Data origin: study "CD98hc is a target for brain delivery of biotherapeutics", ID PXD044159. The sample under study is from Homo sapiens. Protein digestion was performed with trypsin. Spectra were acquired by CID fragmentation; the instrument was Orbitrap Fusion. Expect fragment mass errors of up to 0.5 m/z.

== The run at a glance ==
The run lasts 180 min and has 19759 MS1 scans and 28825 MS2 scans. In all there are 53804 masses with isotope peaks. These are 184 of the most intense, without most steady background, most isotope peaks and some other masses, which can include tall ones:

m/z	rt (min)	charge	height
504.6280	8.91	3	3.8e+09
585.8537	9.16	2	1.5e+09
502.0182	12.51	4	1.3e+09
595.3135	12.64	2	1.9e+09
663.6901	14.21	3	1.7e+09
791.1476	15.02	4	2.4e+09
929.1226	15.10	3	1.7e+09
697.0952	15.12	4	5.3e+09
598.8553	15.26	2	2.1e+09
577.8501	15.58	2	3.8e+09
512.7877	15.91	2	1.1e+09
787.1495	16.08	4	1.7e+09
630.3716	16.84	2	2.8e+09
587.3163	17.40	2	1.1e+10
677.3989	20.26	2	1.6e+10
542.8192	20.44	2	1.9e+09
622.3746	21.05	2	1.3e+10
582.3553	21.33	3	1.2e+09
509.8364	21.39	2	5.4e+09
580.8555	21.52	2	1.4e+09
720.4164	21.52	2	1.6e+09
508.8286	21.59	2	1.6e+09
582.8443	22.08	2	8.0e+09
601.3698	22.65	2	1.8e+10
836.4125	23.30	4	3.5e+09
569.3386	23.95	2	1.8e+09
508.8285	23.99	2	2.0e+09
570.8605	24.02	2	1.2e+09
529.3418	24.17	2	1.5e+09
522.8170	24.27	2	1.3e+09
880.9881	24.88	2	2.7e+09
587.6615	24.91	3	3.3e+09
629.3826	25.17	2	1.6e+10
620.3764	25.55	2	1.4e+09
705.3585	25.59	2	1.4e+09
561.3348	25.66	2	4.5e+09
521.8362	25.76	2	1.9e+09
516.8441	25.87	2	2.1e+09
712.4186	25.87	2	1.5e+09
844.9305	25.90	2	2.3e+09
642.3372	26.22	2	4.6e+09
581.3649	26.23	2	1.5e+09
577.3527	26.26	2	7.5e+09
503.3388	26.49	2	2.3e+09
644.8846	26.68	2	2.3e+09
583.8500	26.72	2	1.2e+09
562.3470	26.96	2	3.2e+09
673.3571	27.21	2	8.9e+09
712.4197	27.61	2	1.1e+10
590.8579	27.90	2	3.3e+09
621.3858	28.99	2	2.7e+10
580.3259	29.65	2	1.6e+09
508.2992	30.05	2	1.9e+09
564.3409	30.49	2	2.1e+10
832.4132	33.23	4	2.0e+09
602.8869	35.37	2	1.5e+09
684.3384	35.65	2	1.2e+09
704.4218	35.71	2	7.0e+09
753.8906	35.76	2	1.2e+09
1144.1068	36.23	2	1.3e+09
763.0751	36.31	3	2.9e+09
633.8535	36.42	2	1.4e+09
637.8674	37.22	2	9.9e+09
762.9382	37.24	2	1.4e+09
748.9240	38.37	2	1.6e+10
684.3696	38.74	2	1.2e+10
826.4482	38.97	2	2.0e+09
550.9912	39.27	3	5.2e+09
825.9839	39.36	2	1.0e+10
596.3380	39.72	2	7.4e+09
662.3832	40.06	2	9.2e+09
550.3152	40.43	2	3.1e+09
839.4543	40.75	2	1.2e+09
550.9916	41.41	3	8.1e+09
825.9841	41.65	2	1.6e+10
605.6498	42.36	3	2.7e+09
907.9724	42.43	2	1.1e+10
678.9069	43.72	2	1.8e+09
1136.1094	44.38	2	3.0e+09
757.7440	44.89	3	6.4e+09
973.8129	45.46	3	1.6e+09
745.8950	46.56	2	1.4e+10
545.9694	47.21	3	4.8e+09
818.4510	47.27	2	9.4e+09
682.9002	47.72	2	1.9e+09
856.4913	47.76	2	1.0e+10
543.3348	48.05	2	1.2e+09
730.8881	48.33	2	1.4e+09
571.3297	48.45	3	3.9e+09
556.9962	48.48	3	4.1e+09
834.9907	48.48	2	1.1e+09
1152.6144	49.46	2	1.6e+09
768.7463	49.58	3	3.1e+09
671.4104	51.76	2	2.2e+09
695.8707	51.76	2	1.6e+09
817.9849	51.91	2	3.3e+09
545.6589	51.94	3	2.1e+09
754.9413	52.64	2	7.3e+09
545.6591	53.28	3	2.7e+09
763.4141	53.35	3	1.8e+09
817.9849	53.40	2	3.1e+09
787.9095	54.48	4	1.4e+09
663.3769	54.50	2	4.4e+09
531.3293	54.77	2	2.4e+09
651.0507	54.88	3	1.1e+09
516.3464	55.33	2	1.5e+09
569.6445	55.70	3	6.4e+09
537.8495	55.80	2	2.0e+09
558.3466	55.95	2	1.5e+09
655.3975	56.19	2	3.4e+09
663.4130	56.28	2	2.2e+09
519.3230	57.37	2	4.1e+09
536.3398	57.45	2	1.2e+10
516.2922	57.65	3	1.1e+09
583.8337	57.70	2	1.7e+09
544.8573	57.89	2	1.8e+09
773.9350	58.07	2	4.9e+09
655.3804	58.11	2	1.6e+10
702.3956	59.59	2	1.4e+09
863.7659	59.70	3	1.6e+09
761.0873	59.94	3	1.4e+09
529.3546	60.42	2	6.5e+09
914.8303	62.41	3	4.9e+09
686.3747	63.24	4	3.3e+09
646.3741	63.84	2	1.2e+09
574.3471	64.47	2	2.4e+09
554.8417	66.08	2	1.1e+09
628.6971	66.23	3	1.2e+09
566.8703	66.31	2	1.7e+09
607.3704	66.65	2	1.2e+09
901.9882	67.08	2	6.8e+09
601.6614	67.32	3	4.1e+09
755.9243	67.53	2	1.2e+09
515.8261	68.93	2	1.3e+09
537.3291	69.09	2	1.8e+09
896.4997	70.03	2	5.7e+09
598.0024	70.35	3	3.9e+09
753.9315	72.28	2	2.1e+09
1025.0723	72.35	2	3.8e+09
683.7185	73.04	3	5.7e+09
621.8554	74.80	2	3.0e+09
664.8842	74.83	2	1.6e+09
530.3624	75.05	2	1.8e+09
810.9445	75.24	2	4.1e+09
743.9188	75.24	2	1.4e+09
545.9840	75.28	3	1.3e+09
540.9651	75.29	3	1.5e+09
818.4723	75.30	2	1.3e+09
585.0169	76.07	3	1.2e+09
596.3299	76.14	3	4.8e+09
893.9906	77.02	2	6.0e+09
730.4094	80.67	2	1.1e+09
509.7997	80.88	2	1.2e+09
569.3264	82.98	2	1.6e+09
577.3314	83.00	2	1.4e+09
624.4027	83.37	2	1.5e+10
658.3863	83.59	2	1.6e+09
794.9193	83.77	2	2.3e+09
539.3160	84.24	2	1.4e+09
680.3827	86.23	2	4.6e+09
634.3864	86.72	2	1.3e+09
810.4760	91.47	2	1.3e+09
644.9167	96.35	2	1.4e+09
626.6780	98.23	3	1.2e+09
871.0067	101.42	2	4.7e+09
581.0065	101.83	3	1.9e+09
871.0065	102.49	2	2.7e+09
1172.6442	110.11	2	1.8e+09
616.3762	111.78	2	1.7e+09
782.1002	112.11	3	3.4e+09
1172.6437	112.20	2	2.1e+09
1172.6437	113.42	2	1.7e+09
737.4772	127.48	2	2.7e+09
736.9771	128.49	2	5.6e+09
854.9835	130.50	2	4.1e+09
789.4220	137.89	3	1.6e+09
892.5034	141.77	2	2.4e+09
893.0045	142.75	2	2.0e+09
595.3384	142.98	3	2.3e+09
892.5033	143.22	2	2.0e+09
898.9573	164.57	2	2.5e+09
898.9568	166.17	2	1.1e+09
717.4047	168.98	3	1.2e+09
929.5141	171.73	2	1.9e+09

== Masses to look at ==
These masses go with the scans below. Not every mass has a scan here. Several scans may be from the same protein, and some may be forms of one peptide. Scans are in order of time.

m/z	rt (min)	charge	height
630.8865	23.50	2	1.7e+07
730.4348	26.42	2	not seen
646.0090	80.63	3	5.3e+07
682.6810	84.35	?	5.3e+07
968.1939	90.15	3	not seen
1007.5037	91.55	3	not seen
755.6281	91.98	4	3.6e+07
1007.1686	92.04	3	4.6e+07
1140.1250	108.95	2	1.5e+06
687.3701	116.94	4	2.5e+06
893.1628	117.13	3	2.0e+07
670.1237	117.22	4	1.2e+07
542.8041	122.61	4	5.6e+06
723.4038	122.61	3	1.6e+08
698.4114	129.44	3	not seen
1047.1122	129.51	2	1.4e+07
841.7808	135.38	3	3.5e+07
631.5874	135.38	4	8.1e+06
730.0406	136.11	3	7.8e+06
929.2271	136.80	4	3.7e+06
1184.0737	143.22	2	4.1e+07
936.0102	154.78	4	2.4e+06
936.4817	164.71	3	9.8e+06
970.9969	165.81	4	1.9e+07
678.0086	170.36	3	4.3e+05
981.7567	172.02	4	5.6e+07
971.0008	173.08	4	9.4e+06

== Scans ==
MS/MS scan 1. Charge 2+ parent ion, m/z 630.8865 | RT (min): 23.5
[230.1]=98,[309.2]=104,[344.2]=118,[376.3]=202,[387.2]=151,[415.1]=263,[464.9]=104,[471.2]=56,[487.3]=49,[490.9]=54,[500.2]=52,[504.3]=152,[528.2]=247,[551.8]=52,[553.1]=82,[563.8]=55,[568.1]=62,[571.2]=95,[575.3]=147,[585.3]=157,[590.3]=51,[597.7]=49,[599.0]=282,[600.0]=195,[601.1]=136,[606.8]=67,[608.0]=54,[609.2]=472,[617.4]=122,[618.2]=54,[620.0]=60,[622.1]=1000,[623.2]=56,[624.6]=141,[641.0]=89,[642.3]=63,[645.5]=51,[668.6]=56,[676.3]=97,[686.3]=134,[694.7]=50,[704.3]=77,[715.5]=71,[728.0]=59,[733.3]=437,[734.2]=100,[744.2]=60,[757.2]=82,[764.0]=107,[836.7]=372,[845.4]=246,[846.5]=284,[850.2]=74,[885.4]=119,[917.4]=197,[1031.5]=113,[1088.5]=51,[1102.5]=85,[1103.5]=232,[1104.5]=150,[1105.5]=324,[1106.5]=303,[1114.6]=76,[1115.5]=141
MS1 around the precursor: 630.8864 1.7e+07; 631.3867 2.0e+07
Fragment assignments:
- 344.2: b1
- 376.3: y1
- 387.2: a2
- 415.1: b2
- 487.3: y2-NH3
- 500.2: a3
- 504.3: y2
- 528.2: b3
- 575.3: y3
- 585.3: b4
- 622.1: prec-H2O(2+)
- 676.3: y4
- 686.3: b5
- 733.3: y5
- 734.2: y5 M+1
- 846.5: y6
- 885.4: b7
- 917.4: y7
Assignment: (tmt)-NALGTAQK(tmt)
Confidence: firm, 99%

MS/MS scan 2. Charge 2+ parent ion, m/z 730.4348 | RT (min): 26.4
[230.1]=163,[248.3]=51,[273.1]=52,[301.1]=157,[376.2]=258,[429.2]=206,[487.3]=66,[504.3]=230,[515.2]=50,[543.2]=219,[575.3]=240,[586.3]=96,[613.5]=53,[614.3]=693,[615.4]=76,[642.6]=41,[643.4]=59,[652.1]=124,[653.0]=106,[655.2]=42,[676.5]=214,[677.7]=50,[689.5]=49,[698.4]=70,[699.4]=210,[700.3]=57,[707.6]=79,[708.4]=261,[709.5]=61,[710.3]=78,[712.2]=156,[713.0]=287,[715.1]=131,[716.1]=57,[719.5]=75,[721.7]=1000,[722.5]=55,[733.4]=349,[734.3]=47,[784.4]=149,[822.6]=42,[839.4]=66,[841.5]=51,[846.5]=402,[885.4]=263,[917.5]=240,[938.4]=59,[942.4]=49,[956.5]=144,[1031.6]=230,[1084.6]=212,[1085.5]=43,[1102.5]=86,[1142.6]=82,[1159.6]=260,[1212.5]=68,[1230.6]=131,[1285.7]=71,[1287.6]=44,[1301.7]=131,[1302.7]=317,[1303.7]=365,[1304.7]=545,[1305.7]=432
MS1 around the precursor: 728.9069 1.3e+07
Compared with scan 1, this peptide measures about 199.10 Da heavier. Recurring here: scan 1's y1, y2, y3, y4, y5, y6 and y7. Moved by the same mass: that scan's b1 to 543.2 (b3 here), b2 to 614.3 (b4 here), b4 to 784.4 (b6 here), b5 to 885.4 (b7 here), b7 to 1084.6 (b9 here).
Fragment assignments:
- 273.1: a1
- 301.1: b1
- 376.2: y1
- 429.2: b2
- 487.3: y2-NH3
- 504.3: y2
- 515.2: a3
- 543.2: b3
- 575.3: y3
- 586.3: a4
- 614.3: b4
- 615.4: b4 M+1
- 676.5: y4
- 677.7: y4 M+1
- 710.3: b5-NH3
- 721.7: prec-H2O(2+)
- 733.4: y5
- 734.3: y5 M+1
- 784.4: b6
- 846.5: y6
- 885.4: b7
- 917.5: y7
- 938.4: b8-H2O
- 956.5: b8
- 1031.6: y8
- 1084.6: b9
- 1085.5: b9 M+1
- 1142.6: y9-NH3
- 1159.6: y9
Assignment: (tmt)-AQNALGTAQK(tmt)
Confidence: firm, 99%

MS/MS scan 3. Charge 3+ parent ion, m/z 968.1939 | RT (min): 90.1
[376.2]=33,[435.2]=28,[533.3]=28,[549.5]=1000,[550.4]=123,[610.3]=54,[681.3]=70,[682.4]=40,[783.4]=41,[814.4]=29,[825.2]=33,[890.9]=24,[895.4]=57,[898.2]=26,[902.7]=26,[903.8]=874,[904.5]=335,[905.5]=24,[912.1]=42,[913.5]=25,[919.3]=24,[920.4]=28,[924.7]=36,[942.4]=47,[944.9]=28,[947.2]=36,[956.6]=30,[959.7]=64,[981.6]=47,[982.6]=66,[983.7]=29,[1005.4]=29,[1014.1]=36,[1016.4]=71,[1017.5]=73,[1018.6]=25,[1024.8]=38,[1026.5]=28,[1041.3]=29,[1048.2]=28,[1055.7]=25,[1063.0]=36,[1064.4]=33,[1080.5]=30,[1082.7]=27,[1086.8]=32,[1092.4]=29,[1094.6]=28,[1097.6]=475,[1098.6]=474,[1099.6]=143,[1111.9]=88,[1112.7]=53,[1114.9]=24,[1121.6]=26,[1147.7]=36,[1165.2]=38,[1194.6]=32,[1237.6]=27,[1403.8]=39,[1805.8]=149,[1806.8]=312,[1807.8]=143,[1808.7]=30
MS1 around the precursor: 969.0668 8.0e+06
Fragment assignments:
- 376.2: y1
- 549.5: b8(2+)
- 610.3: y3
- 681.3: y4
- 682.4: y4 M+1
- 903.8: y15(2+)
- 982.6: b7
- 983.7: b7 M+1
- 1017.5: y17(2+)
- 1080.5: b8-NH3
- 1097.6: b8
- 1111.9: b19(2+)
- 1194.6: b9
- 1237.6: y9
- 1805.8: y15
Assignment: (tmt)-RSPVISIDPPSSTVQQGQDASFK(tmt)
Confidence: good, 90%

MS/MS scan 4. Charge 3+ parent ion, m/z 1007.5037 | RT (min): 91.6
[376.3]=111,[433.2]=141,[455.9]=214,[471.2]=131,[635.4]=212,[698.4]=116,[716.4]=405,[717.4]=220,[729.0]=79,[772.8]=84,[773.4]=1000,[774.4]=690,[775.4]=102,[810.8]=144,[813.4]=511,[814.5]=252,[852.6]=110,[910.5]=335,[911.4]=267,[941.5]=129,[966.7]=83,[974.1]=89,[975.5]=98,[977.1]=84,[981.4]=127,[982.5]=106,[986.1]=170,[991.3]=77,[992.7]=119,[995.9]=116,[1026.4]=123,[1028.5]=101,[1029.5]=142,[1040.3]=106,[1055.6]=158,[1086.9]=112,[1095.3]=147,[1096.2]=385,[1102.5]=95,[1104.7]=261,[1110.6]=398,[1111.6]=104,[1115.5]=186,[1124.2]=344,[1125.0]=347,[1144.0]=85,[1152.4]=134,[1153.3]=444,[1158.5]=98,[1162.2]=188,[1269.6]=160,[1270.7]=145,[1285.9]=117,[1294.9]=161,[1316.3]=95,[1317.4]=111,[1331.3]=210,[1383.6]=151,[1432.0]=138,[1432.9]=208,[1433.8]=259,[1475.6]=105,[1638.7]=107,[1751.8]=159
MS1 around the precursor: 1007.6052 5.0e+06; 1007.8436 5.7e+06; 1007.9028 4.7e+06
Fragment assignments:
- 376.3: y1
- 433.2: y2
- 455.9: y6(2+)
- 471.2: b2
- 635.4: y9(2+)
- 698.4: b4
- 716.4: y4
- 717.4: y4 M+1
- 773.4: y5
- 810.8: b12-H2O(2+)
- 813.4: b5
- 814.5: b5 M+1
- 852.6: y13(2+)
- 910.5: y6
- 941.5: b6
- 981.4: y7
- 1028.5: b7
- 1040.3: y16(2+)
- 1104.7: y17(2+)
- 1115.5: b17-H2O(2+)
- 1124.2: b17(2+)
- 1144.0: b18-H2O(2+)
- 1153.3: b18(2+)
- 1162.2: y18(2+)
- 1269.6: y9
- 1270.7: y9 M+1
- 1294.9: b20(2+)
- 1475.6: b11
- 1638.7: b12
- 1751.8: b13
Assignment: (tmt)-IQNLDQSC(cam)Q(deam)GTYIC(cam)QAHGPWGK(tmt)
Confidence: fair, 65%
Alternative assignments: (tmt)-IQNLDQSC(cam)QGTYIC(cam)Q(deam)AHGPWGK(tmt) - speculative, 5%; (tmt)-IQNLDQSC(cam)QGTYIC(cam)QAHGPWGK(tmt) as its M+1 isotope - speculative, 5%; (tmt)-IQNLDQ(deam)SC(cam)QGTYIC(cam)QAHGPWGK(tmt) - speculative, 5%

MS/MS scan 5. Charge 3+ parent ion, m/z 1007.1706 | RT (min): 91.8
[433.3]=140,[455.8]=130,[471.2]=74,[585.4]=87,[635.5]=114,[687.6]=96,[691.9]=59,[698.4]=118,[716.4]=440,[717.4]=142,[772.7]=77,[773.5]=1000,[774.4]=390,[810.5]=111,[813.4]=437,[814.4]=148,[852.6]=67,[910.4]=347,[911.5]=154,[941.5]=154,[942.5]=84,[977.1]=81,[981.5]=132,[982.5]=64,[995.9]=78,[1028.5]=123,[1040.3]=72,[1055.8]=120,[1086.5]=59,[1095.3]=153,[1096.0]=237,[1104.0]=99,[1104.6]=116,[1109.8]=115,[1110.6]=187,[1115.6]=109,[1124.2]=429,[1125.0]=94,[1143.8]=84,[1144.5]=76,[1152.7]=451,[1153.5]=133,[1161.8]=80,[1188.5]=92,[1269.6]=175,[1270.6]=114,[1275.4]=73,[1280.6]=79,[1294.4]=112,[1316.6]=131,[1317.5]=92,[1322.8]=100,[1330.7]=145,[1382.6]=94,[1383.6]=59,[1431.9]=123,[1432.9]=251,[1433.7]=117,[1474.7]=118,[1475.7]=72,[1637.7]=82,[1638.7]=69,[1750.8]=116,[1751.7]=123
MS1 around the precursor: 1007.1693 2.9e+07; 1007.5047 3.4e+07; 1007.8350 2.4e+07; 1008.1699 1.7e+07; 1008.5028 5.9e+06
Fragment assignments:
- 433.3: y2
- 455.8: y6(2+)
- 471.2: b2
- 585.4: b3
- 635.5: y9(2+)
- 691.9: y10(2+)
- 698.4: b4
- 716.4: y4
- 717.4: y4 M+1
- 773.5: y5 or y11(2+)
- 810.5: b12-H2O(2+)
- 813.4: b5
- 814.4: b5 M+1
- 852.6: y13(2+)
- 910.4: y6
- 911.5: y6 M+1
- 941.5: b6
- 942.5: b6 M+1
- 981.5: y7
- 982.5: y7 M+1
- 1028.5: b7
- 1040.3: y16(2+)
- 1055.8: b16(2+)
- 1104.0: y17(2+)
- 1124.2: b17(2+)
- 1152.7: b18(2+)
- 1161.8: y18(2+)
- 1188.5: b8
- 1269.6: y9
- 1270.6: y9 M+1
- 1275.4: y20(2+)
- 1294.4: b20(2+)
- 1316.6: b9
- 1317.5: b9 M+1
- 1322.8: b21(2+)
- 1382.6: y10
- 1383.6: y10 M+1
- 1474.7: b11
- 1475.7: b11 M+1
- 1637.7: b12
- 1638.7: b12 M+1
- 1750.8: b13
- 1751.7: b13 M+1
Assignment: (tmt)-IQNLDQSC(cam)QGTYIC(cam)QAHGPWGK(tmt)
Confidence: firm, 99%

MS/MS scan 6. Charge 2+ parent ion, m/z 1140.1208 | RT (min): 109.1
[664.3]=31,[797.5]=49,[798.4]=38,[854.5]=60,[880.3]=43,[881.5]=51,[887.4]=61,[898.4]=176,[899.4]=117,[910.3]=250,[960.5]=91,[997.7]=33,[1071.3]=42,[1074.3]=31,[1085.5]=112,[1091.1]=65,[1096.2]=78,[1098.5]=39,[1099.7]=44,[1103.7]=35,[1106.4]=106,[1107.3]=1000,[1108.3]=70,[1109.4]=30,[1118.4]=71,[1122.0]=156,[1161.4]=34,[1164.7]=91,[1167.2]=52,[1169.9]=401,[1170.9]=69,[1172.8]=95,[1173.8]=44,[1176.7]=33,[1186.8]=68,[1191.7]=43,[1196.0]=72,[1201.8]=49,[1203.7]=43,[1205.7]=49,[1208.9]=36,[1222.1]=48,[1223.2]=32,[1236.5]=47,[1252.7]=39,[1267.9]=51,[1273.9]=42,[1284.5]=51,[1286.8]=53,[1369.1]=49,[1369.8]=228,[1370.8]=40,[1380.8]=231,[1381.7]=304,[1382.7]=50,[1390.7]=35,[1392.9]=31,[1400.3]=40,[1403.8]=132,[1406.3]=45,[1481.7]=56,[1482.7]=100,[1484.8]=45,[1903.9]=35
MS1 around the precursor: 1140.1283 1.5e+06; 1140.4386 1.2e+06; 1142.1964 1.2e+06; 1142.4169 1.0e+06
Fragment assignments:
- 664.3: b4
- 910.3: b6
- 997.7: b7
- 1106.4: a8
- 1205.7: b9
- 1286.8: b10-H2O
- 1369.8: y11
- 1370.8: y11 M+1
- 1484.8: y12
- 1903.9: b16
Assignment: (tmt)-TYGLMDSHAVLQISSAK(tmt)
Confidence: tentative, 40%
Alternative assignments: (tmt)-DGPNALTPPPTTPEWVK(tmt) as its M+1 isotope - speculative, 5%
Different peptides fit this precursor.

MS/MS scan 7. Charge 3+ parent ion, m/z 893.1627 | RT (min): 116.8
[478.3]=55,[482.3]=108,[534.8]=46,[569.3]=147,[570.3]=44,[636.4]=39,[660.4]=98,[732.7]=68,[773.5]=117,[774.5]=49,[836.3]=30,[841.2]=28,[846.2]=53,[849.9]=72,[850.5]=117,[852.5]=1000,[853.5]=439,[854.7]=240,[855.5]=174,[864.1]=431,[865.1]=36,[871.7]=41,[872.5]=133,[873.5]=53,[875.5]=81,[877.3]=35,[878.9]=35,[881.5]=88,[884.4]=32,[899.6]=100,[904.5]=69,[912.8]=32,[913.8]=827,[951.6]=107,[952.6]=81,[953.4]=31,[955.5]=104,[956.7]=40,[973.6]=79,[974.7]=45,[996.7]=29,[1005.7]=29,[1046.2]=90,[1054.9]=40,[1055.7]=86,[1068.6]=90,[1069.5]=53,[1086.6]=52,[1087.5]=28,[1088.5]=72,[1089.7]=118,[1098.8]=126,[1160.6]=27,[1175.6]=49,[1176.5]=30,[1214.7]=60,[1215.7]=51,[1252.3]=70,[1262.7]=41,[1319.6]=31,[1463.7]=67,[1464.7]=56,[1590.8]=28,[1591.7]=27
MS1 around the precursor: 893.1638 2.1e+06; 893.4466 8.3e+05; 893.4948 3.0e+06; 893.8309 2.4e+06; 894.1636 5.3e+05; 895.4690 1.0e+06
Fragment assignments:
- 482.3: y4
- 569.3: y5
- 570.3: y5 M+1
- 660.4: b4 or y13(2+)
- 773.5: b5
- 774.5: b5 M+1
- 852.5: y8
- 853.5: y8 M+1
- 864.1: b15(2+)
- 872.5: b6
- 873.5: b6 M+1
- 904.5: b16-H2O(2+)
- 913.8: b16(2+)
- 951.6: y9
- 952.6: y9 M+1
- 955.5: b7-H2O
- 956.7: b7-H2O M+1
- 973.6: b7
- 974.7: b7 M+1
- 1005.7: b18(2+)
- 1046.2: b19-H2O(2+)
- 1068.6: b8-H2O
- 1069.5: b8-H2O M+1
- 1086.6: b8
- 1087.5: b8 M+1
- 1088.5: y10
- 1089.7: b20-H2O(2+)
- 1098.8: b20(2+)
- 1175.6: y11
- 1176.5: y11 M+1
- 1214.7: b9
- 1215.7: b9 M+1
- 1252.3: b23(2+)
- 1262.7: y12
- 1319.6: y13
- 1463.7: y15
- 1464.7: y15 M+1
Assignment: (tmt)-ETSLIVTIQGSGSSHVPSVSPPIR
Confidence: firm, 99%

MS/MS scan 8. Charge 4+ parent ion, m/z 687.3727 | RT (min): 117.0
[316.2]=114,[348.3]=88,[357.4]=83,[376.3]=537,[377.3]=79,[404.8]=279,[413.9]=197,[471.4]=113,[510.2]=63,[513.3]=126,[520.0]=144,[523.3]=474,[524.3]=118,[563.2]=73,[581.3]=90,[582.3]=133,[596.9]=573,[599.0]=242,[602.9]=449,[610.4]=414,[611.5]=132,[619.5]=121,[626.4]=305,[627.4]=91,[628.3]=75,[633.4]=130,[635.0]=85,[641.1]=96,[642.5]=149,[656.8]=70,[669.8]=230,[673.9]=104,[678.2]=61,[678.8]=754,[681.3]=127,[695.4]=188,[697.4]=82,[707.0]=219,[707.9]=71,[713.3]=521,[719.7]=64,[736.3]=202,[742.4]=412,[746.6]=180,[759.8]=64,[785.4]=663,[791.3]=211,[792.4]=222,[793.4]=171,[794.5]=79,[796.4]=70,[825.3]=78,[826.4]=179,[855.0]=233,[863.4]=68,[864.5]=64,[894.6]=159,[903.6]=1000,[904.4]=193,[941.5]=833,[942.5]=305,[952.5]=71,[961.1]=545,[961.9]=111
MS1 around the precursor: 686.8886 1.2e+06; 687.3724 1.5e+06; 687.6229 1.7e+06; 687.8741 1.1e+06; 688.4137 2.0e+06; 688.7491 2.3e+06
Against scan 3, the neutral mass is about 156.10 Da lighter. Shared peaks include that scan's y1, y3, y4 and y15(2+). Moved by the same mass: scan 3's b7 to 826.4 (b6 here), b8 to 941.5 (b7 here).
Fragment assignments:
- 376.3: y1
- 377.3: y1 M+1
- 513.3: b3
- 523.3: y2
- 524.3: y2 M+1
- 610.4: y3
- 611.5: y3 M+1
- 619.5: y9(2+)
- 626.4: b4
- 627.4: b4 M+1
- 681.3: y4
- 695.4: b5-H2O
- 713.3: b5
- 719.7: y11(2+)
- 746.6: b13-H2O(2+)
- 796.4: y5
- 826.4: b6
- 855.0: y14(2+)
- 903.6: y15(2+)
- 941.5: b7
- 942.5: b7 M+1
- 961.1: y16(2+)
Assignment: (tmt)-SPVISIDPPSSTVQQGQDASFK(tmt)
Confidence: firm, 99%

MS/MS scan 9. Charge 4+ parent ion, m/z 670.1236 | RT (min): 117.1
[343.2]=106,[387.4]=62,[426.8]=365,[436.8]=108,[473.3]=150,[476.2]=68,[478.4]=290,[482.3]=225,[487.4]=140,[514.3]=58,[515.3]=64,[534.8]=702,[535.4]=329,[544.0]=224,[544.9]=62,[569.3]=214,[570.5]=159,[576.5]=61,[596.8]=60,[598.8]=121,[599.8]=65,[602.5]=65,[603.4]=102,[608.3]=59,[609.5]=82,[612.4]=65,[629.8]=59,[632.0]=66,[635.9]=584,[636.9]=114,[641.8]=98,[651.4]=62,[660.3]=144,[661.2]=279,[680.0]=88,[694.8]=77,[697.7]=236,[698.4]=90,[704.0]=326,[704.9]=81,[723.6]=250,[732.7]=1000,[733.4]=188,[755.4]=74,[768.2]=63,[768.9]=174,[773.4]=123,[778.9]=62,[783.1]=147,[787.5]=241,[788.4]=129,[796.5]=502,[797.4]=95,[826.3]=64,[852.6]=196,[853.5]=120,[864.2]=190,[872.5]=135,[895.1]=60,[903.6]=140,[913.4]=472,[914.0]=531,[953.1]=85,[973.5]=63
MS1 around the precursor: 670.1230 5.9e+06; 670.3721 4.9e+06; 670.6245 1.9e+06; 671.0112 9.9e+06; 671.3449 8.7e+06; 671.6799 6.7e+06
Same neutral mass as scan 7, in a different charge state and at about the same time. Recurring here: that scan's b5, b6, b7, b15(2+), b16(2+), y4, y5 and y8.
Fragment assignments:
- 426.8: y8(2+)
- 482.3: y4
- 569.3: y5
- 632.0: y12(2+)
- 635.9: y19(3+)
- 660.3: b4 or y13(2+)
- 704.0: y14(2+)
- 732.7: y15(2+)
- 773.4: b5
- 796.5: y16(2+)
- 852.6: y8
- 853.5: y8 M+1
- 864.2: b15(2+)
- 872.5: b6
- 903.6: y18(2+)
- 913.4: b16(2+)
- 953.1: y19(2+) or b17-H2O(2+)
- 973.5: b7
Assignment: (tmt)-ETSLIVTIQGSGSSHVPSVSPPIR
Confidence: firm, 99%

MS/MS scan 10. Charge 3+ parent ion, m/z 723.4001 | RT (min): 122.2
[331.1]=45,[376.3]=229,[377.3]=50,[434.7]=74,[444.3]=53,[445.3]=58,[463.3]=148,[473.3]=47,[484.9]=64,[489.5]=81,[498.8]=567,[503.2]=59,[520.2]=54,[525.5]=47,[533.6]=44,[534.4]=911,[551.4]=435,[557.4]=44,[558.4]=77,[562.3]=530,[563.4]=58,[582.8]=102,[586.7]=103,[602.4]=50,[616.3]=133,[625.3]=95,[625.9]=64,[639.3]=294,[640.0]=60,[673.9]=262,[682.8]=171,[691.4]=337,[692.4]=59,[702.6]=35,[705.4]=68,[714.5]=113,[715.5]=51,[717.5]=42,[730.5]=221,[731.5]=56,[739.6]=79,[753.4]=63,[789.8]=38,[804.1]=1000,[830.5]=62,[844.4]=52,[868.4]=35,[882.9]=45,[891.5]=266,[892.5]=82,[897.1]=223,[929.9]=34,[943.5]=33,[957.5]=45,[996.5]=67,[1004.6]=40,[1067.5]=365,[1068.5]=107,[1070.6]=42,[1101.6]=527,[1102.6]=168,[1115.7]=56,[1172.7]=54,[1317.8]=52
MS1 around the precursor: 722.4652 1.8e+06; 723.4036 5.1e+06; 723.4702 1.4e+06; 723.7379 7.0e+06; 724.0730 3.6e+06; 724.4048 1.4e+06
Fragment assignments:
- 376.3: y1
- 434.7: b5(2+)
- 463.3: b6(2+)
- 498.8: b7(2+)
- 503.2: b2
- 534.4: b8(2+)
- 551.4: y7(2+)
- 562.3: y2
- 563.4: y2 M+1
- 582.8: b9(2+)
- 586.7: y8(2+)
- 616.3: b3
- 639.3: b10(2+)
- 673.9: b11-H2O(2+)
- 682.8: b11(2+)
- 691.4: y3
- 692.4: y3 M+1
- 730.5: b12-H2O(2+)
- 739.6: b12(2+)
- 753.4: b4
- 804.1: b13(2+)
- 868.4: b5
- 891.5: y5
- 892.5: y5 M+1
- 897.1: b14(2+)
- 996.5: b7
- 1004.6: y6
- 1067.5: b8
- 1068.5: b8 M+1
- 1101.6: y7
- 1102.6: y7 M+1
- 1172.7: y8
Assignment: (tmt)-C(cam)LIHDGAAPISLEWK(tmt)
Confidence: firm, 99%

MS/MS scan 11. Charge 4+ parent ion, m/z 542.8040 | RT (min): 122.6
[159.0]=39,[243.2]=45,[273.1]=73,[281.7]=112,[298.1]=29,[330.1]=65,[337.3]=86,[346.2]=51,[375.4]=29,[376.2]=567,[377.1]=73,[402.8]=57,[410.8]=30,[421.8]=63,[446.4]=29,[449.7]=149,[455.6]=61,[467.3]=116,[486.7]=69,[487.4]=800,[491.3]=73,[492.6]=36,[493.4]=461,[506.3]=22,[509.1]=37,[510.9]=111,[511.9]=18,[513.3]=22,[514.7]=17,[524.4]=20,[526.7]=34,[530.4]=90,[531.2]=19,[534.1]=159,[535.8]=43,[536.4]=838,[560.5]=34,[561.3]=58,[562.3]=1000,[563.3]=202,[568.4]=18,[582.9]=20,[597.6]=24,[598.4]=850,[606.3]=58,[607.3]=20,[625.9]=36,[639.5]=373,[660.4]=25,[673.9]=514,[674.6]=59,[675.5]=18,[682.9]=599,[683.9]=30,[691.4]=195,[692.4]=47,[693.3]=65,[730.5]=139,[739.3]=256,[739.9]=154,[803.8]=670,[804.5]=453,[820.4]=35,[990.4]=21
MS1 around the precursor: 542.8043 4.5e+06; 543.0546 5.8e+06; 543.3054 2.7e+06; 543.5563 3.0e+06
Same neutral mass as scan 10, in a different charge state and at about the same time. Recurring here: scan 10's b9(2+), b10(2+), b11(2+), b12(2+), b13(2+), y1, y2 and y3.
Fragment assignments:
- 159.0: imm(W)
- 281.7: y2(2+)
- 346.2: y3(2+)
- 376.2: y1
- 377.1: y1 M+1
- 402.8: y4(2+)
- 446.4: y5(2+)
- 534.1: b8(2+)
- 562.3: y2
- 563.3: y2 M+1
- 582.9: b9(2+)
- 598.4: b3-H2O
- 639.5: b10(2+)
- 673.9: b11-H2O(2+)
- 682.9: b11(2+)
- 691.4: y3
- 692.4: y3 M+1
- 730.5: b12-H2O(2+)
- 739.3: b12(2+)
- 803.8: b13(2+)
- 804.5: y4
Assignment: (tmt)-C(cam)LIHDGAAPISLEWK(tmt)
Confidence: firm, 99%

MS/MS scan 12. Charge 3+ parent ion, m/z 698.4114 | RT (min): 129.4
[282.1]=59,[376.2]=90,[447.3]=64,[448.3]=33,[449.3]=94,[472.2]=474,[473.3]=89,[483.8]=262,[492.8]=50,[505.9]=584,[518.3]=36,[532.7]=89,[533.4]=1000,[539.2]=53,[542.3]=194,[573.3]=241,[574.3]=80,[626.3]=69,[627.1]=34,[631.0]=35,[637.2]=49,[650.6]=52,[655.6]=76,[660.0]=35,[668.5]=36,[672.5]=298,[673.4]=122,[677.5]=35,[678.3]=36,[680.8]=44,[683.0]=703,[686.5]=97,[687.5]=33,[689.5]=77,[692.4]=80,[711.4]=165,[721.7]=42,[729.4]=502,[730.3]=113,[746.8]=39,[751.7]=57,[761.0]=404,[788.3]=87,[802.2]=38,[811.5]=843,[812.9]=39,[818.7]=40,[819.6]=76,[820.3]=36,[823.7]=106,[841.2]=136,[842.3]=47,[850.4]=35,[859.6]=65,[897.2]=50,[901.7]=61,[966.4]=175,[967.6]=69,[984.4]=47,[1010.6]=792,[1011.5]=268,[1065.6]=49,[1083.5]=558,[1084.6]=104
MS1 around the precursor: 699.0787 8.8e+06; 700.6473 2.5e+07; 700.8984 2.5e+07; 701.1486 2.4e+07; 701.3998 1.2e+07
Fragment assignments:
- 472.2: y4
- 473.3: y4 M+1
- 505.9: y10(2+)
- 533.4: b9-H2O(2+)
- 542.3: b9(2+)
- 573.3: y5
- 574.3: y5 M+1
- 626.3: b11(2+)
- 672.5: y6 or b4
- 683.0: b12(2+)
- 729.4: y7
- 730.3: y7 M+1
- 761.0: b14(2+)
- 811.5: b15(2+)
- 1010.6: y10
- 1011.5: y10 M+1
- 1065.6: b9-H2O
- 1083.5: b9
- 1084.6: b9 M+1
Assignment: (tmt)-VTIEPAGSVPALGVTPTVR
Confidence: firm, 99%

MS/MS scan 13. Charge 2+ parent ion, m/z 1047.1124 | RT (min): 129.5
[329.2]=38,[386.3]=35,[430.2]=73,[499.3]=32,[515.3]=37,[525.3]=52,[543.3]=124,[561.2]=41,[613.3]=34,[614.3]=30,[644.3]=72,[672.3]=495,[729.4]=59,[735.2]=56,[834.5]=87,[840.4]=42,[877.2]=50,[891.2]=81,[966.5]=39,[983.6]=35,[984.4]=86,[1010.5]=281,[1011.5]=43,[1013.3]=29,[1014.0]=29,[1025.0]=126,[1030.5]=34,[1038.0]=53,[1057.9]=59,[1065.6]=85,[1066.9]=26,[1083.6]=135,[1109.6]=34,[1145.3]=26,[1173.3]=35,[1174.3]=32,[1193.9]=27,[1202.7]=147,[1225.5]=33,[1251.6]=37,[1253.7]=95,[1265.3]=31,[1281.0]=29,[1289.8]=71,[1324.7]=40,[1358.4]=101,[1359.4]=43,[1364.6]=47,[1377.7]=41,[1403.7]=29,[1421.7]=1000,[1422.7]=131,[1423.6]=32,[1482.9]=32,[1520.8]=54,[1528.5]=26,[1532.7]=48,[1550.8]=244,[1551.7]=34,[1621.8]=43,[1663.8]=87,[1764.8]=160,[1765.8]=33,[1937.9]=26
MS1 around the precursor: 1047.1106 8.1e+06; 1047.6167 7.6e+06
Same neutral mass as scan 12, at another charge and at about the same time. Shared peaks include scan 12's b9, y7 and y10.
Fragment assignments:
- 329.2: b1
- 430.2: b2
- 515.3: a3
- 525.3: b3-H2O
- 543.3: b3
- 644.3: a4
- 672.3: y6 or b4
- 729.4: y7
- 840.4: b6
- 966.5: b8-H2O
- 984.4: b8
- 1010.5: y10
- 1011.5: y10 M+1
- 1038.0: prec-H2O(2+)
- 1065.6: b9-H2O
- 1083.6: b9
- 1109.6: y11
- 1251.6: b11
- 1253.7: y13
- 1324.7: y14
- 1364.6: b12
- 1421.7: y15
- 1422.7: y15 M+1
- 1520.8: b14
- 1532.7: y16-H2O
- 1550.8: y16
- 1551.7: y16 M+1
- 1621.8: b15
- 1663.8: y17
- 1764.8: y18
- 1765.8: y18 M+1
Assignment: (tmt)-VTIEPAGSVPALGVTPTVR
Confidence: firm, 99%

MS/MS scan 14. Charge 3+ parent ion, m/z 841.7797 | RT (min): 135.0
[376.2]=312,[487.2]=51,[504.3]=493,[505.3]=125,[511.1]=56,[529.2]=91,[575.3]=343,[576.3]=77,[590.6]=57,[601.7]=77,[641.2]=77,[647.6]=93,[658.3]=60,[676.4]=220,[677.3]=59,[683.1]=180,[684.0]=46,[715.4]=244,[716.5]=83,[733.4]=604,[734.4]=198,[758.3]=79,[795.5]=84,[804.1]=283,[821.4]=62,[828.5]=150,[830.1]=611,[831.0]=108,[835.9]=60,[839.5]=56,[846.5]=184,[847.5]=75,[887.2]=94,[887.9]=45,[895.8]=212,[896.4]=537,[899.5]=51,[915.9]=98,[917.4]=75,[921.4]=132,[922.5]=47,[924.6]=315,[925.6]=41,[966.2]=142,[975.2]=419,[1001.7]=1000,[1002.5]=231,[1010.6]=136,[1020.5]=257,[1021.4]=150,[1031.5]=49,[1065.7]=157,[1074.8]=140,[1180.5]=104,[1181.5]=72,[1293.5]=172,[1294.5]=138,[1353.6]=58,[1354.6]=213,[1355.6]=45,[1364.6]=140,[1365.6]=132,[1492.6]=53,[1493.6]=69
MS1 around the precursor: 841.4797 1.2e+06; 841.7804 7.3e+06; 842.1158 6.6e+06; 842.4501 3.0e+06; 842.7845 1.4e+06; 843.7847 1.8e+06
Compared with scan 2, the neutral mass is about 1063.46 Da heavier. Recurring here: scan 2's y1, y2, y3, y4, y5, y6, y7 and y8. Moved by the same mass: that scan's b1 to 1364.6 (b11 here), b2 to 1492.6 (b12 here).
Fragment assignments:
- 376.2: y1
- 487.2: y2-NH3
- 504.3: y2
- 505.3: y2 M+1
- 529.2: b3
- 575.3: y3
- 576.3: y3 M+1
- 647.6: b10(2+)
- 658.3: y4-H2O
- 676.4: y4
- 677.3: y4 M+1
- 683.1: b11(2+)
- 715.4: y5-H2O
- 716.5: y5-H2O M+1
- 733.4: y5
- 734.4: y5 M+1
- 758.3: b6
- 804.1: b13(2+)
- 828.5: y6-H2O
- 835.9: prec-H2O(3+)
- 839.5: b14(2+)
- 846.5: y6
- 847.5: y6 M+1
- 896.4: b15(2+)
- 899.5: y7-H2O
- 915.9: b16-H2O(2+) or b16-NH3(2+)
- 917.4: y7
- 921.4: b7
- 922.5: b7 M+1
- 924.6: b16(2+)
- 966.2: b17-H2O(2+)
- 975.2: b17(2+)
- 1001.7: b18-H2O(2+)
- 1010.6: b18(2+)
- 1020.5: b8
- 1021.4: b8 M+1
- 1031.5: y8
- 1065.7: b19-H2O(2+)
- 1074.8: b19(2+)
- 1180.5: b9
- 1181.5: b9 M+1
- 1293.5: b10
- 1294.5: b10 M+1
- 1364.6: b11
- 1365.6: b11 M+1
- 1492.6: b12
Assignment: (tmt)-PSDAGTYVC(cam)LAQNALGTAQK(tmt)
Confidence: firm, 99%

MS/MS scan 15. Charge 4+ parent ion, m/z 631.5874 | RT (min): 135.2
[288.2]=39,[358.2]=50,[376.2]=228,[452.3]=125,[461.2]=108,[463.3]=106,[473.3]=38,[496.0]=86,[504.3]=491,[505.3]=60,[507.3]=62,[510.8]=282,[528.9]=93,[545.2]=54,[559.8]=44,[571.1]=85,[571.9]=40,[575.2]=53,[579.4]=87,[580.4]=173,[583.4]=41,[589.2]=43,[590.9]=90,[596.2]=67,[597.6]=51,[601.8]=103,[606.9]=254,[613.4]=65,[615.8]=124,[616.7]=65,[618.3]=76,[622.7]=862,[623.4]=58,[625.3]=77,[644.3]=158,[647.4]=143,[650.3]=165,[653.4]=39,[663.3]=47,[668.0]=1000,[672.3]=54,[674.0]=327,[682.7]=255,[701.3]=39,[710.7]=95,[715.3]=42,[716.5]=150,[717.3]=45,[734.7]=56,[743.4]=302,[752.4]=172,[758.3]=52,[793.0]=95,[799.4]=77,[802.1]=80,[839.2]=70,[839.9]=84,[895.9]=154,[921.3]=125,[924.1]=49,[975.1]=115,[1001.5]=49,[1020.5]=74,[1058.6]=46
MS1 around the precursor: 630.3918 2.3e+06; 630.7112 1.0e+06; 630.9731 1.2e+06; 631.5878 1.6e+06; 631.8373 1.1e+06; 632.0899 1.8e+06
The same neutral mass as scan 14, at another charge and at about the same time. The peaks in common include scan 14's b6, b7, b8, b10(2+), b11(2+), b17(2+), y1 and y2.
Fragment assignments:
- 288.2: y3(2+)
- 376.2: y1
- 504.3: y2
- 505.3: y2 M+1
- 580.4: y9(2+)
- 590.9: b9(2+)
- 606.9: y10-H2O(2+)
- 615.8: y10(2+)
- 647.4: b10(2+)
- 672.3: y11(2+)
- 674.0: b11-H2O(2+)
- 682.7: b11(2+)
- 715.3: y5-H2O
- 743.4: y12-H2O(2+)
- 752.4: y12(2+)
- 758.3: b6
- 793.0: y13-H2O(2+)
- 802.1: y13(2+)
- 895.9: b15(2+)
- 921.3: b7
- 975.1: b17(2+)
- 1020.5: b8
Assignment: (tmt)-PSDAGTYVC(cam)LAQNALGTAQK(tmt)
Confidence: firm, 99%

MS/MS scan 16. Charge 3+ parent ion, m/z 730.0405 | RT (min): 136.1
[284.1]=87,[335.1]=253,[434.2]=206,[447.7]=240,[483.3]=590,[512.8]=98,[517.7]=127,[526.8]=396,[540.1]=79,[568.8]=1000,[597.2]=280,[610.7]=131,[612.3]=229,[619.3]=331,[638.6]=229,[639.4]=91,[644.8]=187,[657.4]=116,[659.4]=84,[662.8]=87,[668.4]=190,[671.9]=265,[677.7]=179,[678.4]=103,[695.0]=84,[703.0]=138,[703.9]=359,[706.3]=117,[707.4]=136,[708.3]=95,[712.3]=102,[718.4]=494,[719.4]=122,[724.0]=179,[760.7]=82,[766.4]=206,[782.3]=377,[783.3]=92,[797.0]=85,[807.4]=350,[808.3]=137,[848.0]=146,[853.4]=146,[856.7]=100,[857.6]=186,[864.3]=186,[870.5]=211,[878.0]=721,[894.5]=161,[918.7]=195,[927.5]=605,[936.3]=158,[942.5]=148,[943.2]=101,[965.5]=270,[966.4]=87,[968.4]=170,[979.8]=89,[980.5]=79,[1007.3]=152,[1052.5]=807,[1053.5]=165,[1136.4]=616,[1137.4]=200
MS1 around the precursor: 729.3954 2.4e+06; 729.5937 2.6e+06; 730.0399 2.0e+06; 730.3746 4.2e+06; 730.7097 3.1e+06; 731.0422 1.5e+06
Fragment assignments:
- 335.1: y2
- 434.2: y3
- 483.3: b6(2+)
- 526.8: b7(2+)
- 568.8: y10(2+)
- 597.2: y4
- 610.7: b9(2+)
- 612.3: y11(2+)
- 619.3: b3
- 659.4: b10-H2O(2+)
- 668.4: b10(2+)
- 695.0: b11-H2O(2+)
- 703.9: b11(2+)
- 712.3: y13(2+)
- 766.4: b4
- 782.3: y6
- 783.3: y6 M+1
- 853.4: y7
- 878.0: b14(2+)
- 894.5: b5
- 927.5: b15(2+)
- 965.5: b6
- 966.4: b6 M+1
- 968.4: y8
- 1052.5: b7
- 1053.5: b7 M+1
- 1136.4: y10
- 1137.4: y10 M+1
Assignment: (tmt)-LYIFQASPADAGQYVC(cam)R
Confidence: firm, 99%

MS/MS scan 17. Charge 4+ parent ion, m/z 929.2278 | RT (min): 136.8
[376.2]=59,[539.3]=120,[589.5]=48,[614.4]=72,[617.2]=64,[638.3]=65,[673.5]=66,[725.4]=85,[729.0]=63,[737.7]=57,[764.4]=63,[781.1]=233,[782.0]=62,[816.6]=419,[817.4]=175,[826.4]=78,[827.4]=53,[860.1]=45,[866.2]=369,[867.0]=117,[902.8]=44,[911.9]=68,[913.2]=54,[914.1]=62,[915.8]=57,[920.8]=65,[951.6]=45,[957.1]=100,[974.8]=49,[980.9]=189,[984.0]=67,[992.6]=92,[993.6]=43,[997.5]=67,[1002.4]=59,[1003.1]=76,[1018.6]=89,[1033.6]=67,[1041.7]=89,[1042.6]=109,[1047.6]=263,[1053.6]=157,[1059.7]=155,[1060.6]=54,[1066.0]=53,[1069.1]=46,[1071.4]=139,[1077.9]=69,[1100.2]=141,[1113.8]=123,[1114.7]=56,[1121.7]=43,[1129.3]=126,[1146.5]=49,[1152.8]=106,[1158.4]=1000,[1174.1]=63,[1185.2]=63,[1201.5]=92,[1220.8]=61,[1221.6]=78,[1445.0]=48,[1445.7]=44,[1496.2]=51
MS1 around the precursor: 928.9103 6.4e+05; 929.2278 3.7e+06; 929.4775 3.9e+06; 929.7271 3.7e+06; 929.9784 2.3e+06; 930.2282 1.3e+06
Fragment assignments:
- 376.2: y1
- 539.3: y2
- 589.5: y7(2+)
- 673.5: y9(2+)
- 725.4: y3
- 781.1: y11(2+)
- 816.6: y12(2+)
- 826.4: y4
- 827.4: y4 M+1
- 866.2: y13(2+)
- 957.1: y23(3+)
- 980.9: y24(3+)
- 992.6: b19(2+)
- 1059.7: y16(2+)
- 1100.2: y28(3+)
- 1113.8: b31(3+)
- 1185.2: b23(2+)
- 1220.8: b24(2+)
Assignment: IESSSASLANGHTLDLNC(cam)LVASQAPHTITWYK(tmt)
Confidence: firm, 99%

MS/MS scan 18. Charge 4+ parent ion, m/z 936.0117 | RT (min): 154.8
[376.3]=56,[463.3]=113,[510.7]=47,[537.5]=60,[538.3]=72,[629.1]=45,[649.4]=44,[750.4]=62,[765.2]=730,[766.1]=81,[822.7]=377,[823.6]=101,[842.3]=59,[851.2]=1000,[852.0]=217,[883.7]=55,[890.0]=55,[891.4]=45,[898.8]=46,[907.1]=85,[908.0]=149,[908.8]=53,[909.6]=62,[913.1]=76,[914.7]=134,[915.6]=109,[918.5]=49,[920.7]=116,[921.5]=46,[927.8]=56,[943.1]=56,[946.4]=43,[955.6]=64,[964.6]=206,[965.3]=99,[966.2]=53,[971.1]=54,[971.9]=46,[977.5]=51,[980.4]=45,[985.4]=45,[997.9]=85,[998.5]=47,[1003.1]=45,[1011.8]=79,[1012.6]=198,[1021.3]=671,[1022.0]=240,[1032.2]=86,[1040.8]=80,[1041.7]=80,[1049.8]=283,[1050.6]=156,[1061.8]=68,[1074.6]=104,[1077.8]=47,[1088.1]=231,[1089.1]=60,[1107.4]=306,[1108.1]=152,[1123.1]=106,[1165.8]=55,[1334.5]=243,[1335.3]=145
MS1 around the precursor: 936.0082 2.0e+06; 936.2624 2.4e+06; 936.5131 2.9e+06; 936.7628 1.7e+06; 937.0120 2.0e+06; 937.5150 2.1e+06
Fragment assignments:
- 376.3: y1
- 463.3: y2
- 649.4: y3
- 750.4: y4
- 765.2: y9(2+)
- 822.7: y10(2+)
- 851.2: y11(2+)
- 943.1: y13(2+)
- 964.6: b18(2+)
- 977.5: y6
- 997.9: b26(3+)
- 1021.3: b19(2+)
- 1049.8: b20(2+)
- 1074.6: y7
- 1107.4: b21(2+)
- 1334.5: b23(2+)
Assignment: TSVQTVVVGHAVEFEC(cam)LALGDPK(tmt)PQVTWSK(tmt)
Confidence: good, 90%

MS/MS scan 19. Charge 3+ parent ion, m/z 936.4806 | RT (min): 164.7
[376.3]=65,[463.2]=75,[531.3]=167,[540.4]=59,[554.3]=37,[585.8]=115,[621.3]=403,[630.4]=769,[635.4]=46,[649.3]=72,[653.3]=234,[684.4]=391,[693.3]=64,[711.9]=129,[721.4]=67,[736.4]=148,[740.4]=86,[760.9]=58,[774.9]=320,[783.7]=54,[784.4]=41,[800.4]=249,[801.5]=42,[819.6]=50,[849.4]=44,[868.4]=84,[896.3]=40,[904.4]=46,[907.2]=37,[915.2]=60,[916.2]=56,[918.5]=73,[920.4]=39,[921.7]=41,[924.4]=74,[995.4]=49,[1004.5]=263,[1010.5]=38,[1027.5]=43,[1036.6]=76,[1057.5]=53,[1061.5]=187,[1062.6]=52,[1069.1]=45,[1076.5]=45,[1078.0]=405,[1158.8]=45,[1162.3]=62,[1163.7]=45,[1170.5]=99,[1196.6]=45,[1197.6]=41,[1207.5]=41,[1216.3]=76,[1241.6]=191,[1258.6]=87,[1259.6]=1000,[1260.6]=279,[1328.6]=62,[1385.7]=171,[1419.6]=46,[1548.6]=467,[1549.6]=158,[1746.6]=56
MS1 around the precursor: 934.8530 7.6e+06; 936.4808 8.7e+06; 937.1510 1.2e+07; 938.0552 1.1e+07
Fragment assignments:
- 376.3: y1
- 463.2: y2
- 531.3: y7(2+)
- 554.3: b7
- 585.8: b12(2+)
- 621.3: b13(2+)
- 630.4: y9(2+)
- 649.3: y3
- 653.3: b8
- 684.4: b15-H2O(2+)
- 693.3: b15(2+)
- 711.9: y10(2+)
- 736.4: y4
- 740.4: y11(2+)
- 774.9: b16(2+)
- 800.4: b9
- 801.5: b9 M+1
- 819.6: y13(2+)
- 849.4: y5
- 1004.5: y16(2+)
- 1027.5: b21-H2O(2+)
- 1036.6: b21(2+)
- 1057.5: b11
- 1061.5: y7
- 1062.6: y7 M+1
- 1069.1: y17-H2O(2+)
- 1078.0: y17(2+)
- 1170.5: b12
- 1207.5: b24-H2O(2+)
- 1241.6: b13
- 1259.6: y9
- 1260.6: y9 M+1
- 1328.6: b14
- 1385.7: b15
- 1548.6: b16
- 1549.6: b16 M+1
Assignment: VPAGSAAVFPC(cam)IASGYPTPDISWSK(tmt)
Confidence: firm, 99%

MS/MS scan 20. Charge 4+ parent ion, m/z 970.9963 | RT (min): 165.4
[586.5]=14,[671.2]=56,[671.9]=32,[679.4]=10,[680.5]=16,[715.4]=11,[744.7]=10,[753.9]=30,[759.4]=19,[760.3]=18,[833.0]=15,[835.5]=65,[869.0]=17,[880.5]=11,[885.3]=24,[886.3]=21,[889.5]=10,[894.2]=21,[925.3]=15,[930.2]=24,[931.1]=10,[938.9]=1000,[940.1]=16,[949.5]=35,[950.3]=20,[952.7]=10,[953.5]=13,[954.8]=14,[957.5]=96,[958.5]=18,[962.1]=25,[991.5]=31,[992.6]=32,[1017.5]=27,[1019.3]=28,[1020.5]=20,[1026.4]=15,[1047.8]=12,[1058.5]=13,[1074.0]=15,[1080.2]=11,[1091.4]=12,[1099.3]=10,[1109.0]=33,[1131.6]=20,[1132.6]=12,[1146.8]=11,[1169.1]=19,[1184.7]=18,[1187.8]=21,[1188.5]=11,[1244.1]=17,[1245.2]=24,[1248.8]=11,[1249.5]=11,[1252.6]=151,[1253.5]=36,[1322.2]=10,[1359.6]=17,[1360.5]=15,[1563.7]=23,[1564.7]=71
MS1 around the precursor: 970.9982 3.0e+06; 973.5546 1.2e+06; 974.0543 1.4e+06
Fragment assignments:
- 894.2: y14(2+)
- 992.6: a8
- 1017.5: y16(2+)
Assignment: (tmt)-IESSSSTVAEGQTLDLSC(cam)VVAGQAHAQVTWYK(tmt)
Confidence: good, 90%

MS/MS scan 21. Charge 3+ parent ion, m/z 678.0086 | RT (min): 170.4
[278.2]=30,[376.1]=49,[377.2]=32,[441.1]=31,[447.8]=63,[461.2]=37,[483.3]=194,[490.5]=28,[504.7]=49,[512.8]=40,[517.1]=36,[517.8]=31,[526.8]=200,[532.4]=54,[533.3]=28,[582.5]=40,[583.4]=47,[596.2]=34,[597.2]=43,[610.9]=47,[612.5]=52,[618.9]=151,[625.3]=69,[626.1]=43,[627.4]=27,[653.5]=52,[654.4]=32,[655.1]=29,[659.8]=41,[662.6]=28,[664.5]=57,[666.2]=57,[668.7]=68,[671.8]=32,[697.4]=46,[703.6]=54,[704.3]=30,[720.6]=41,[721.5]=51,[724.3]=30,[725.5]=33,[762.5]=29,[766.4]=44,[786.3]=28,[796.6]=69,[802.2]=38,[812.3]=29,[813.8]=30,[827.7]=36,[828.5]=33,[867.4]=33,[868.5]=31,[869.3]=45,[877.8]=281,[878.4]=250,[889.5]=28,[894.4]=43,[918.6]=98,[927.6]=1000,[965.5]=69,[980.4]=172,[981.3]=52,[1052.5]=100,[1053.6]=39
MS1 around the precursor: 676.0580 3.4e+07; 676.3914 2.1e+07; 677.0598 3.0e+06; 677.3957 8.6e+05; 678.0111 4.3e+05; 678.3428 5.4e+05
Relative to scan 16, this peptide measures about 156.10 Da lighter. The peaks in common include scan 16's b4, b5, b6, b6(2+), b7, b7(2+), b14(2+) and b15(2+). Moved by the same mass: scan 16's y3 to 278.2 (y2 here), y4 to 441.1 (y3 here), y8 to 812.3 (y7 here), y10 to 980.4 (y9 here).
Fragment assignments:
- 278.2: y2
- 441.1: y3
- 483.3: b6(2+)
- 526.8: b7(2+)
- 766.4: b4
- 812.3: y7
- 877.8: b14(2+)
- 894.4: b5
- 918.6: b15-H2O(2+)
- 927.6: b15(2+)
- 965.5: b6
- 980.4: y9
- 981.3: y9 M+1
- 1052.5: b7
- 1053.6: b7 M+1
Assignment: (tmt)-LYIFQASPADAGQYVC(cam)
Confidence: firm, 99%

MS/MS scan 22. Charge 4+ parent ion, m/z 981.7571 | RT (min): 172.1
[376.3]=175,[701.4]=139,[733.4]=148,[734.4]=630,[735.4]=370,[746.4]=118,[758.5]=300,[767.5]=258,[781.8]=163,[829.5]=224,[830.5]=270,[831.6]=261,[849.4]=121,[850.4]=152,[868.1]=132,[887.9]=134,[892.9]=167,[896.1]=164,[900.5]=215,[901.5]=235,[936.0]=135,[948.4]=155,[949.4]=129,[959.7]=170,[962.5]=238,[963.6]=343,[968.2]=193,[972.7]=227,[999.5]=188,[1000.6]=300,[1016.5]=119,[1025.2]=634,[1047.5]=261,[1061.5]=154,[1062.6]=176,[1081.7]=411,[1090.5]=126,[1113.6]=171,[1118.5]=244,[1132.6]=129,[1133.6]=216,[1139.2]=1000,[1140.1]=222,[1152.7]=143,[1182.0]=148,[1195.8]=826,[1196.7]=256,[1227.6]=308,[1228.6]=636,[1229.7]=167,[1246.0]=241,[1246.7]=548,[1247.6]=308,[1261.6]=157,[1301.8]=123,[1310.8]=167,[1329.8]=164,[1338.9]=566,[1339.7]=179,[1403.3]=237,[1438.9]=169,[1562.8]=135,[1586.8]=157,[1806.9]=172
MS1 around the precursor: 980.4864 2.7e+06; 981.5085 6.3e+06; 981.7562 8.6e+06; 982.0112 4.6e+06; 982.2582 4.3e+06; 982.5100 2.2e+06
Fragment assignments:
- 376.3: y1
- 733.4: b5
- 746.4: y11(2+)
- 767.5: b13(2+)
- 887.9: y14(2+)
- 892.9: y22(3+)
- 936.0: y23(3+)
- 948.4: b7
- 959.7: y24(3+)
- 968.2: y15(2+)
- 1025.2: y16(2+)
- 1047.5: b8
- 1081.7: y17(2+)
- 1090.5: a9
- 1118.5: b9
- 1139.2: y18(2+)
- 1195.8: y19(2+)
- 1246.0: y20(2+)
- 1329.8: y22-H2O(2+)
- 1338.9: y22(2+)
- 1403.3: y23(2+)
- 1438.9: y24(2+)
- 1562.8: y12
Assignment: (tmt)-IESSSSQVAEGQTLDLNC(cam)LVAGQAHAQVTWHK(tmt) as its M+1 isotope
Confidence: fair, 75%
Alternative assignments: (tmt)-IESSSSQVAEGQTLDLN(deam)C(cam)LVAGQAHAQVTWHK(tmt) - speculative, 5%; (tmt)-IESSSSQVAEGQ(deam)TLDLNC(cam)LVAGQAHAQVTWHK(tmt) - speculative, 5%

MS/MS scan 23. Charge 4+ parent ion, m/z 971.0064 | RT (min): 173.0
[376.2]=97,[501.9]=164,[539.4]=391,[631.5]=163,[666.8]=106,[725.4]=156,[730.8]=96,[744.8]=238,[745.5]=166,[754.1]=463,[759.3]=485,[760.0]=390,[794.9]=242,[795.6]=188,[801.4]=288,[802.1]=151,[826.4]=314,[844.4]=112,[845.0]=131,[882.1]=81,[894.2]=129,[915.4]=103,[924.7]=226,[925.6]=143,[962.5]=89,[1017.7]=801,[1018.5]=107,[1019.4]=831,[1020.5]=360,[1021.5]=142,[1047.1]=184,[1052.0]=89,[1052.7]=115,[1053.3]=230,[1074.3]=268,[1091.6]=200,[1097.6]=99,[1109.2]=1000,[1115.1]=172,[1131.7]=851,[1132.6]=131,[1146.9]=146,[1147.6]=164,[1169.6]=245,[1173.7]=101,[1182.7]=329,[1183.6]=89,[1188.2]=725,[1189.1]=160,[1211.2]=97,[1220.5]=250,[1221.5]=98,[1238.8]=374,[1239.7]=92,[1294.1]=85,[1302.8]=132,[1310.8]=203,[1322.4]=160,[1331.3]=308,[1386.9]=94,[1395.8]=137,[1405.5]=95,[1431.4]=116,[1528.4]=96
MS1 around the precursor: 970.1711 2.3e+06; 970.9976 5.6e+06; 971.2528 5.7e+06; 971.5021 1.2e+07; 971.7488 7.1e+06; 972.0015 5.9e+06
Fragment assignments:
- 376.2: y1
- 539.4: y2
- 631.5: y8(2+)
- 666.8: y9(2+)
- 725.4: y3
- 730.8: y10(2+)
- 759.3: y11(2+)
- 794.9: y12(2+)
- 826.4: y4
- 844.4: y13(2+)
- 894.2: y14(2+)
- 915.4: b16-H2O(2+)
- 924.7: b16(2+)
- 1017.7: y16(2+)
- 1074.3: y17(2+)
- 1091.6: b9
- 1097.6: b19(2+)
- 1131.7: y18(2+)
- 1146.9: b20(2+)
- 1173.7: b21-H2O(2+)
- 1182.7: b21(2+)
- 1188.2: y19(2+)
- 1211.2: b22(2+)
- 1220.5: b10
- 1221.5: b10 M+1
- 1238.8: y20(2+)
- 1302.8: y21(2+)
- 1310.8: b24(2+)
- 1331.3: y22(2+)
- 1386.9: y23-H2O(2+)
- 1395.8: y23(2+)
- 1405.5: b12 or b26-H2O(2+)
- 1431.4: y24(2+)
- 1528.4: b28(2+)
Assignment: (tmt)-IESSSSTVAEGQTLDLSC(cam)VVAGQAHAQVTWYK(tmt)
Confidence: good, 90%

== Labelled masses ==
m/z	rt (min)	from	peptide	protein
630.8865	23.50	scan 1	(tmt)-NALGTAQK(tmt)	HSPG2
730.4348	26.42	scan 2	(tmt)-AQNALGTAQK(tmt)	HSPG2
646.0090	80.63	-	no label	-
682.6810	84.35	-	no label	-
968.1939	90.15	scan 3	(tmt)-RSPVISIDPPSSTVQQGQDASFK(tmt)	HSPG2
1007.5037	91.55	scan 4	(tmt)-IQNLDQSC(cam)Q(deam)GTYIC(cam)QAHGPWGK(tmt) (modification uncertain)	HSPG2
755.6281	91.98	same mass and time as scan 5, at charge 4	(tmt)-IQNLDQSC(cam)QGTYIC(cam)QAHGPWGK(tmt)	HSPG2
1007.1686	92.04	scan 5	(tmt)-IQNLDQSC(cam)QGTYIC(cam)QAHGPWGK(tmt)	HSPG2
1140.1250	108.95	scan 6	(tmt)-TYGLMDSHAVLQISSAK(tmt) (only a guess)	HSPG2, if the peptide is right
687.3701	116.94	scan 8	(tmt)-SPVISIDPPSSTVQQGQDASFK(tmt)	HSPG2
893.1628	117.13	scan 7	(tmt)-ETSLIVTIQGSGSSHVPSVSPPIR	HSPG2
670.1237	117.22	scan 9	(tmt)-ETSLIVTIQGSGSSHVPSVSPPIR	HSPG2
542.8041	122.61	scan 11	(tmt)-C(cam)LIHDGAAPISLEWK(tmt)	HSPG2
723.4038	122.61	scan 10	(tmt)-C(cam)LIHDGAAPISLEWK(tmt)	HSPG2
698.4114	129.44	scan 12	(tmt)-VTIEPAGSVPALGVTPTVR	HSPG2
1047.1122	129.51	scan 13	(tmt)-VTIEPAGSVPALGVTPTVR	HSPG2
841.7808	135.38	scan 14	(tmt)-PSDAGTYVC(cam)LAQNALGTAQK(tmt)	HSPG2
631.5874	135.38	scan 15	(tmt)-PSDAGTYVC(cam)LAQNALGTAQK(tmt)	HSPG2
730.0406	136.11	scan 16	(tmt)-LYIFQASPADAGQYVC(cam)R	HSPG2
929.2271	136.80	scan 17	IESSSASLANGHTLDLNC(cam)LVASQAPHTITWYK(tmt)	HSPG2
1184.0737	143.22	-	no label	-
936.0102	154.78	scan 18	TSVQTVVVGHAVEFEC(cam)LALGDPK(tmt)PQVTWSK(tmt)	HSPG2
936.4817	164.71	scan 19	VPAGSAAVFPC(cam)IASGYPTPDISWSK(tmt)	HSPG2
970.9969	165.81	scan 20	(tmt)-IESSSSTVAEGQTLDLSC(cam)VVAGQAHAQVTWYK(tmt)	HSPG2
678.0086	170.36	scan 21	(tmt)-LYIFQASPADAGQYVC(cam)	HSPG2
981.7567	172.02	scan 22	(tmt)-IESSSSQVAEGQTLDLNC(cam)LVAGQAHAQVTWHK(tmt) as its M+1 isotope (modification uncertain)	HSPG2
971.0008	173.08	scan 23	(tmt)-IESSSSTVAEGQTLDLSC(cam)VVAGQAHAQVTWYK(tmt)	HSPG2

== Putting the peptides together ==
- Scans 1, 2, 3, 4, 5, 7, 8, 9, 10, 11, 12, 13, 14, 15, 16, 17, 18, 19, 20, 21, 22 and 23: 16 peptides of Basement membrane-specific heparan sulfate proteoglycan core protein (HSPG2, P98160). These scans cover residues 2249-2280, 2296-2312, 2422-2472, 2538-2569, 2610-2633, 3020-3057, 3177-3196, 3453-3474, 3495-3524 and 3586-3610 of its 4391 residues. Scan 6 may belong here too.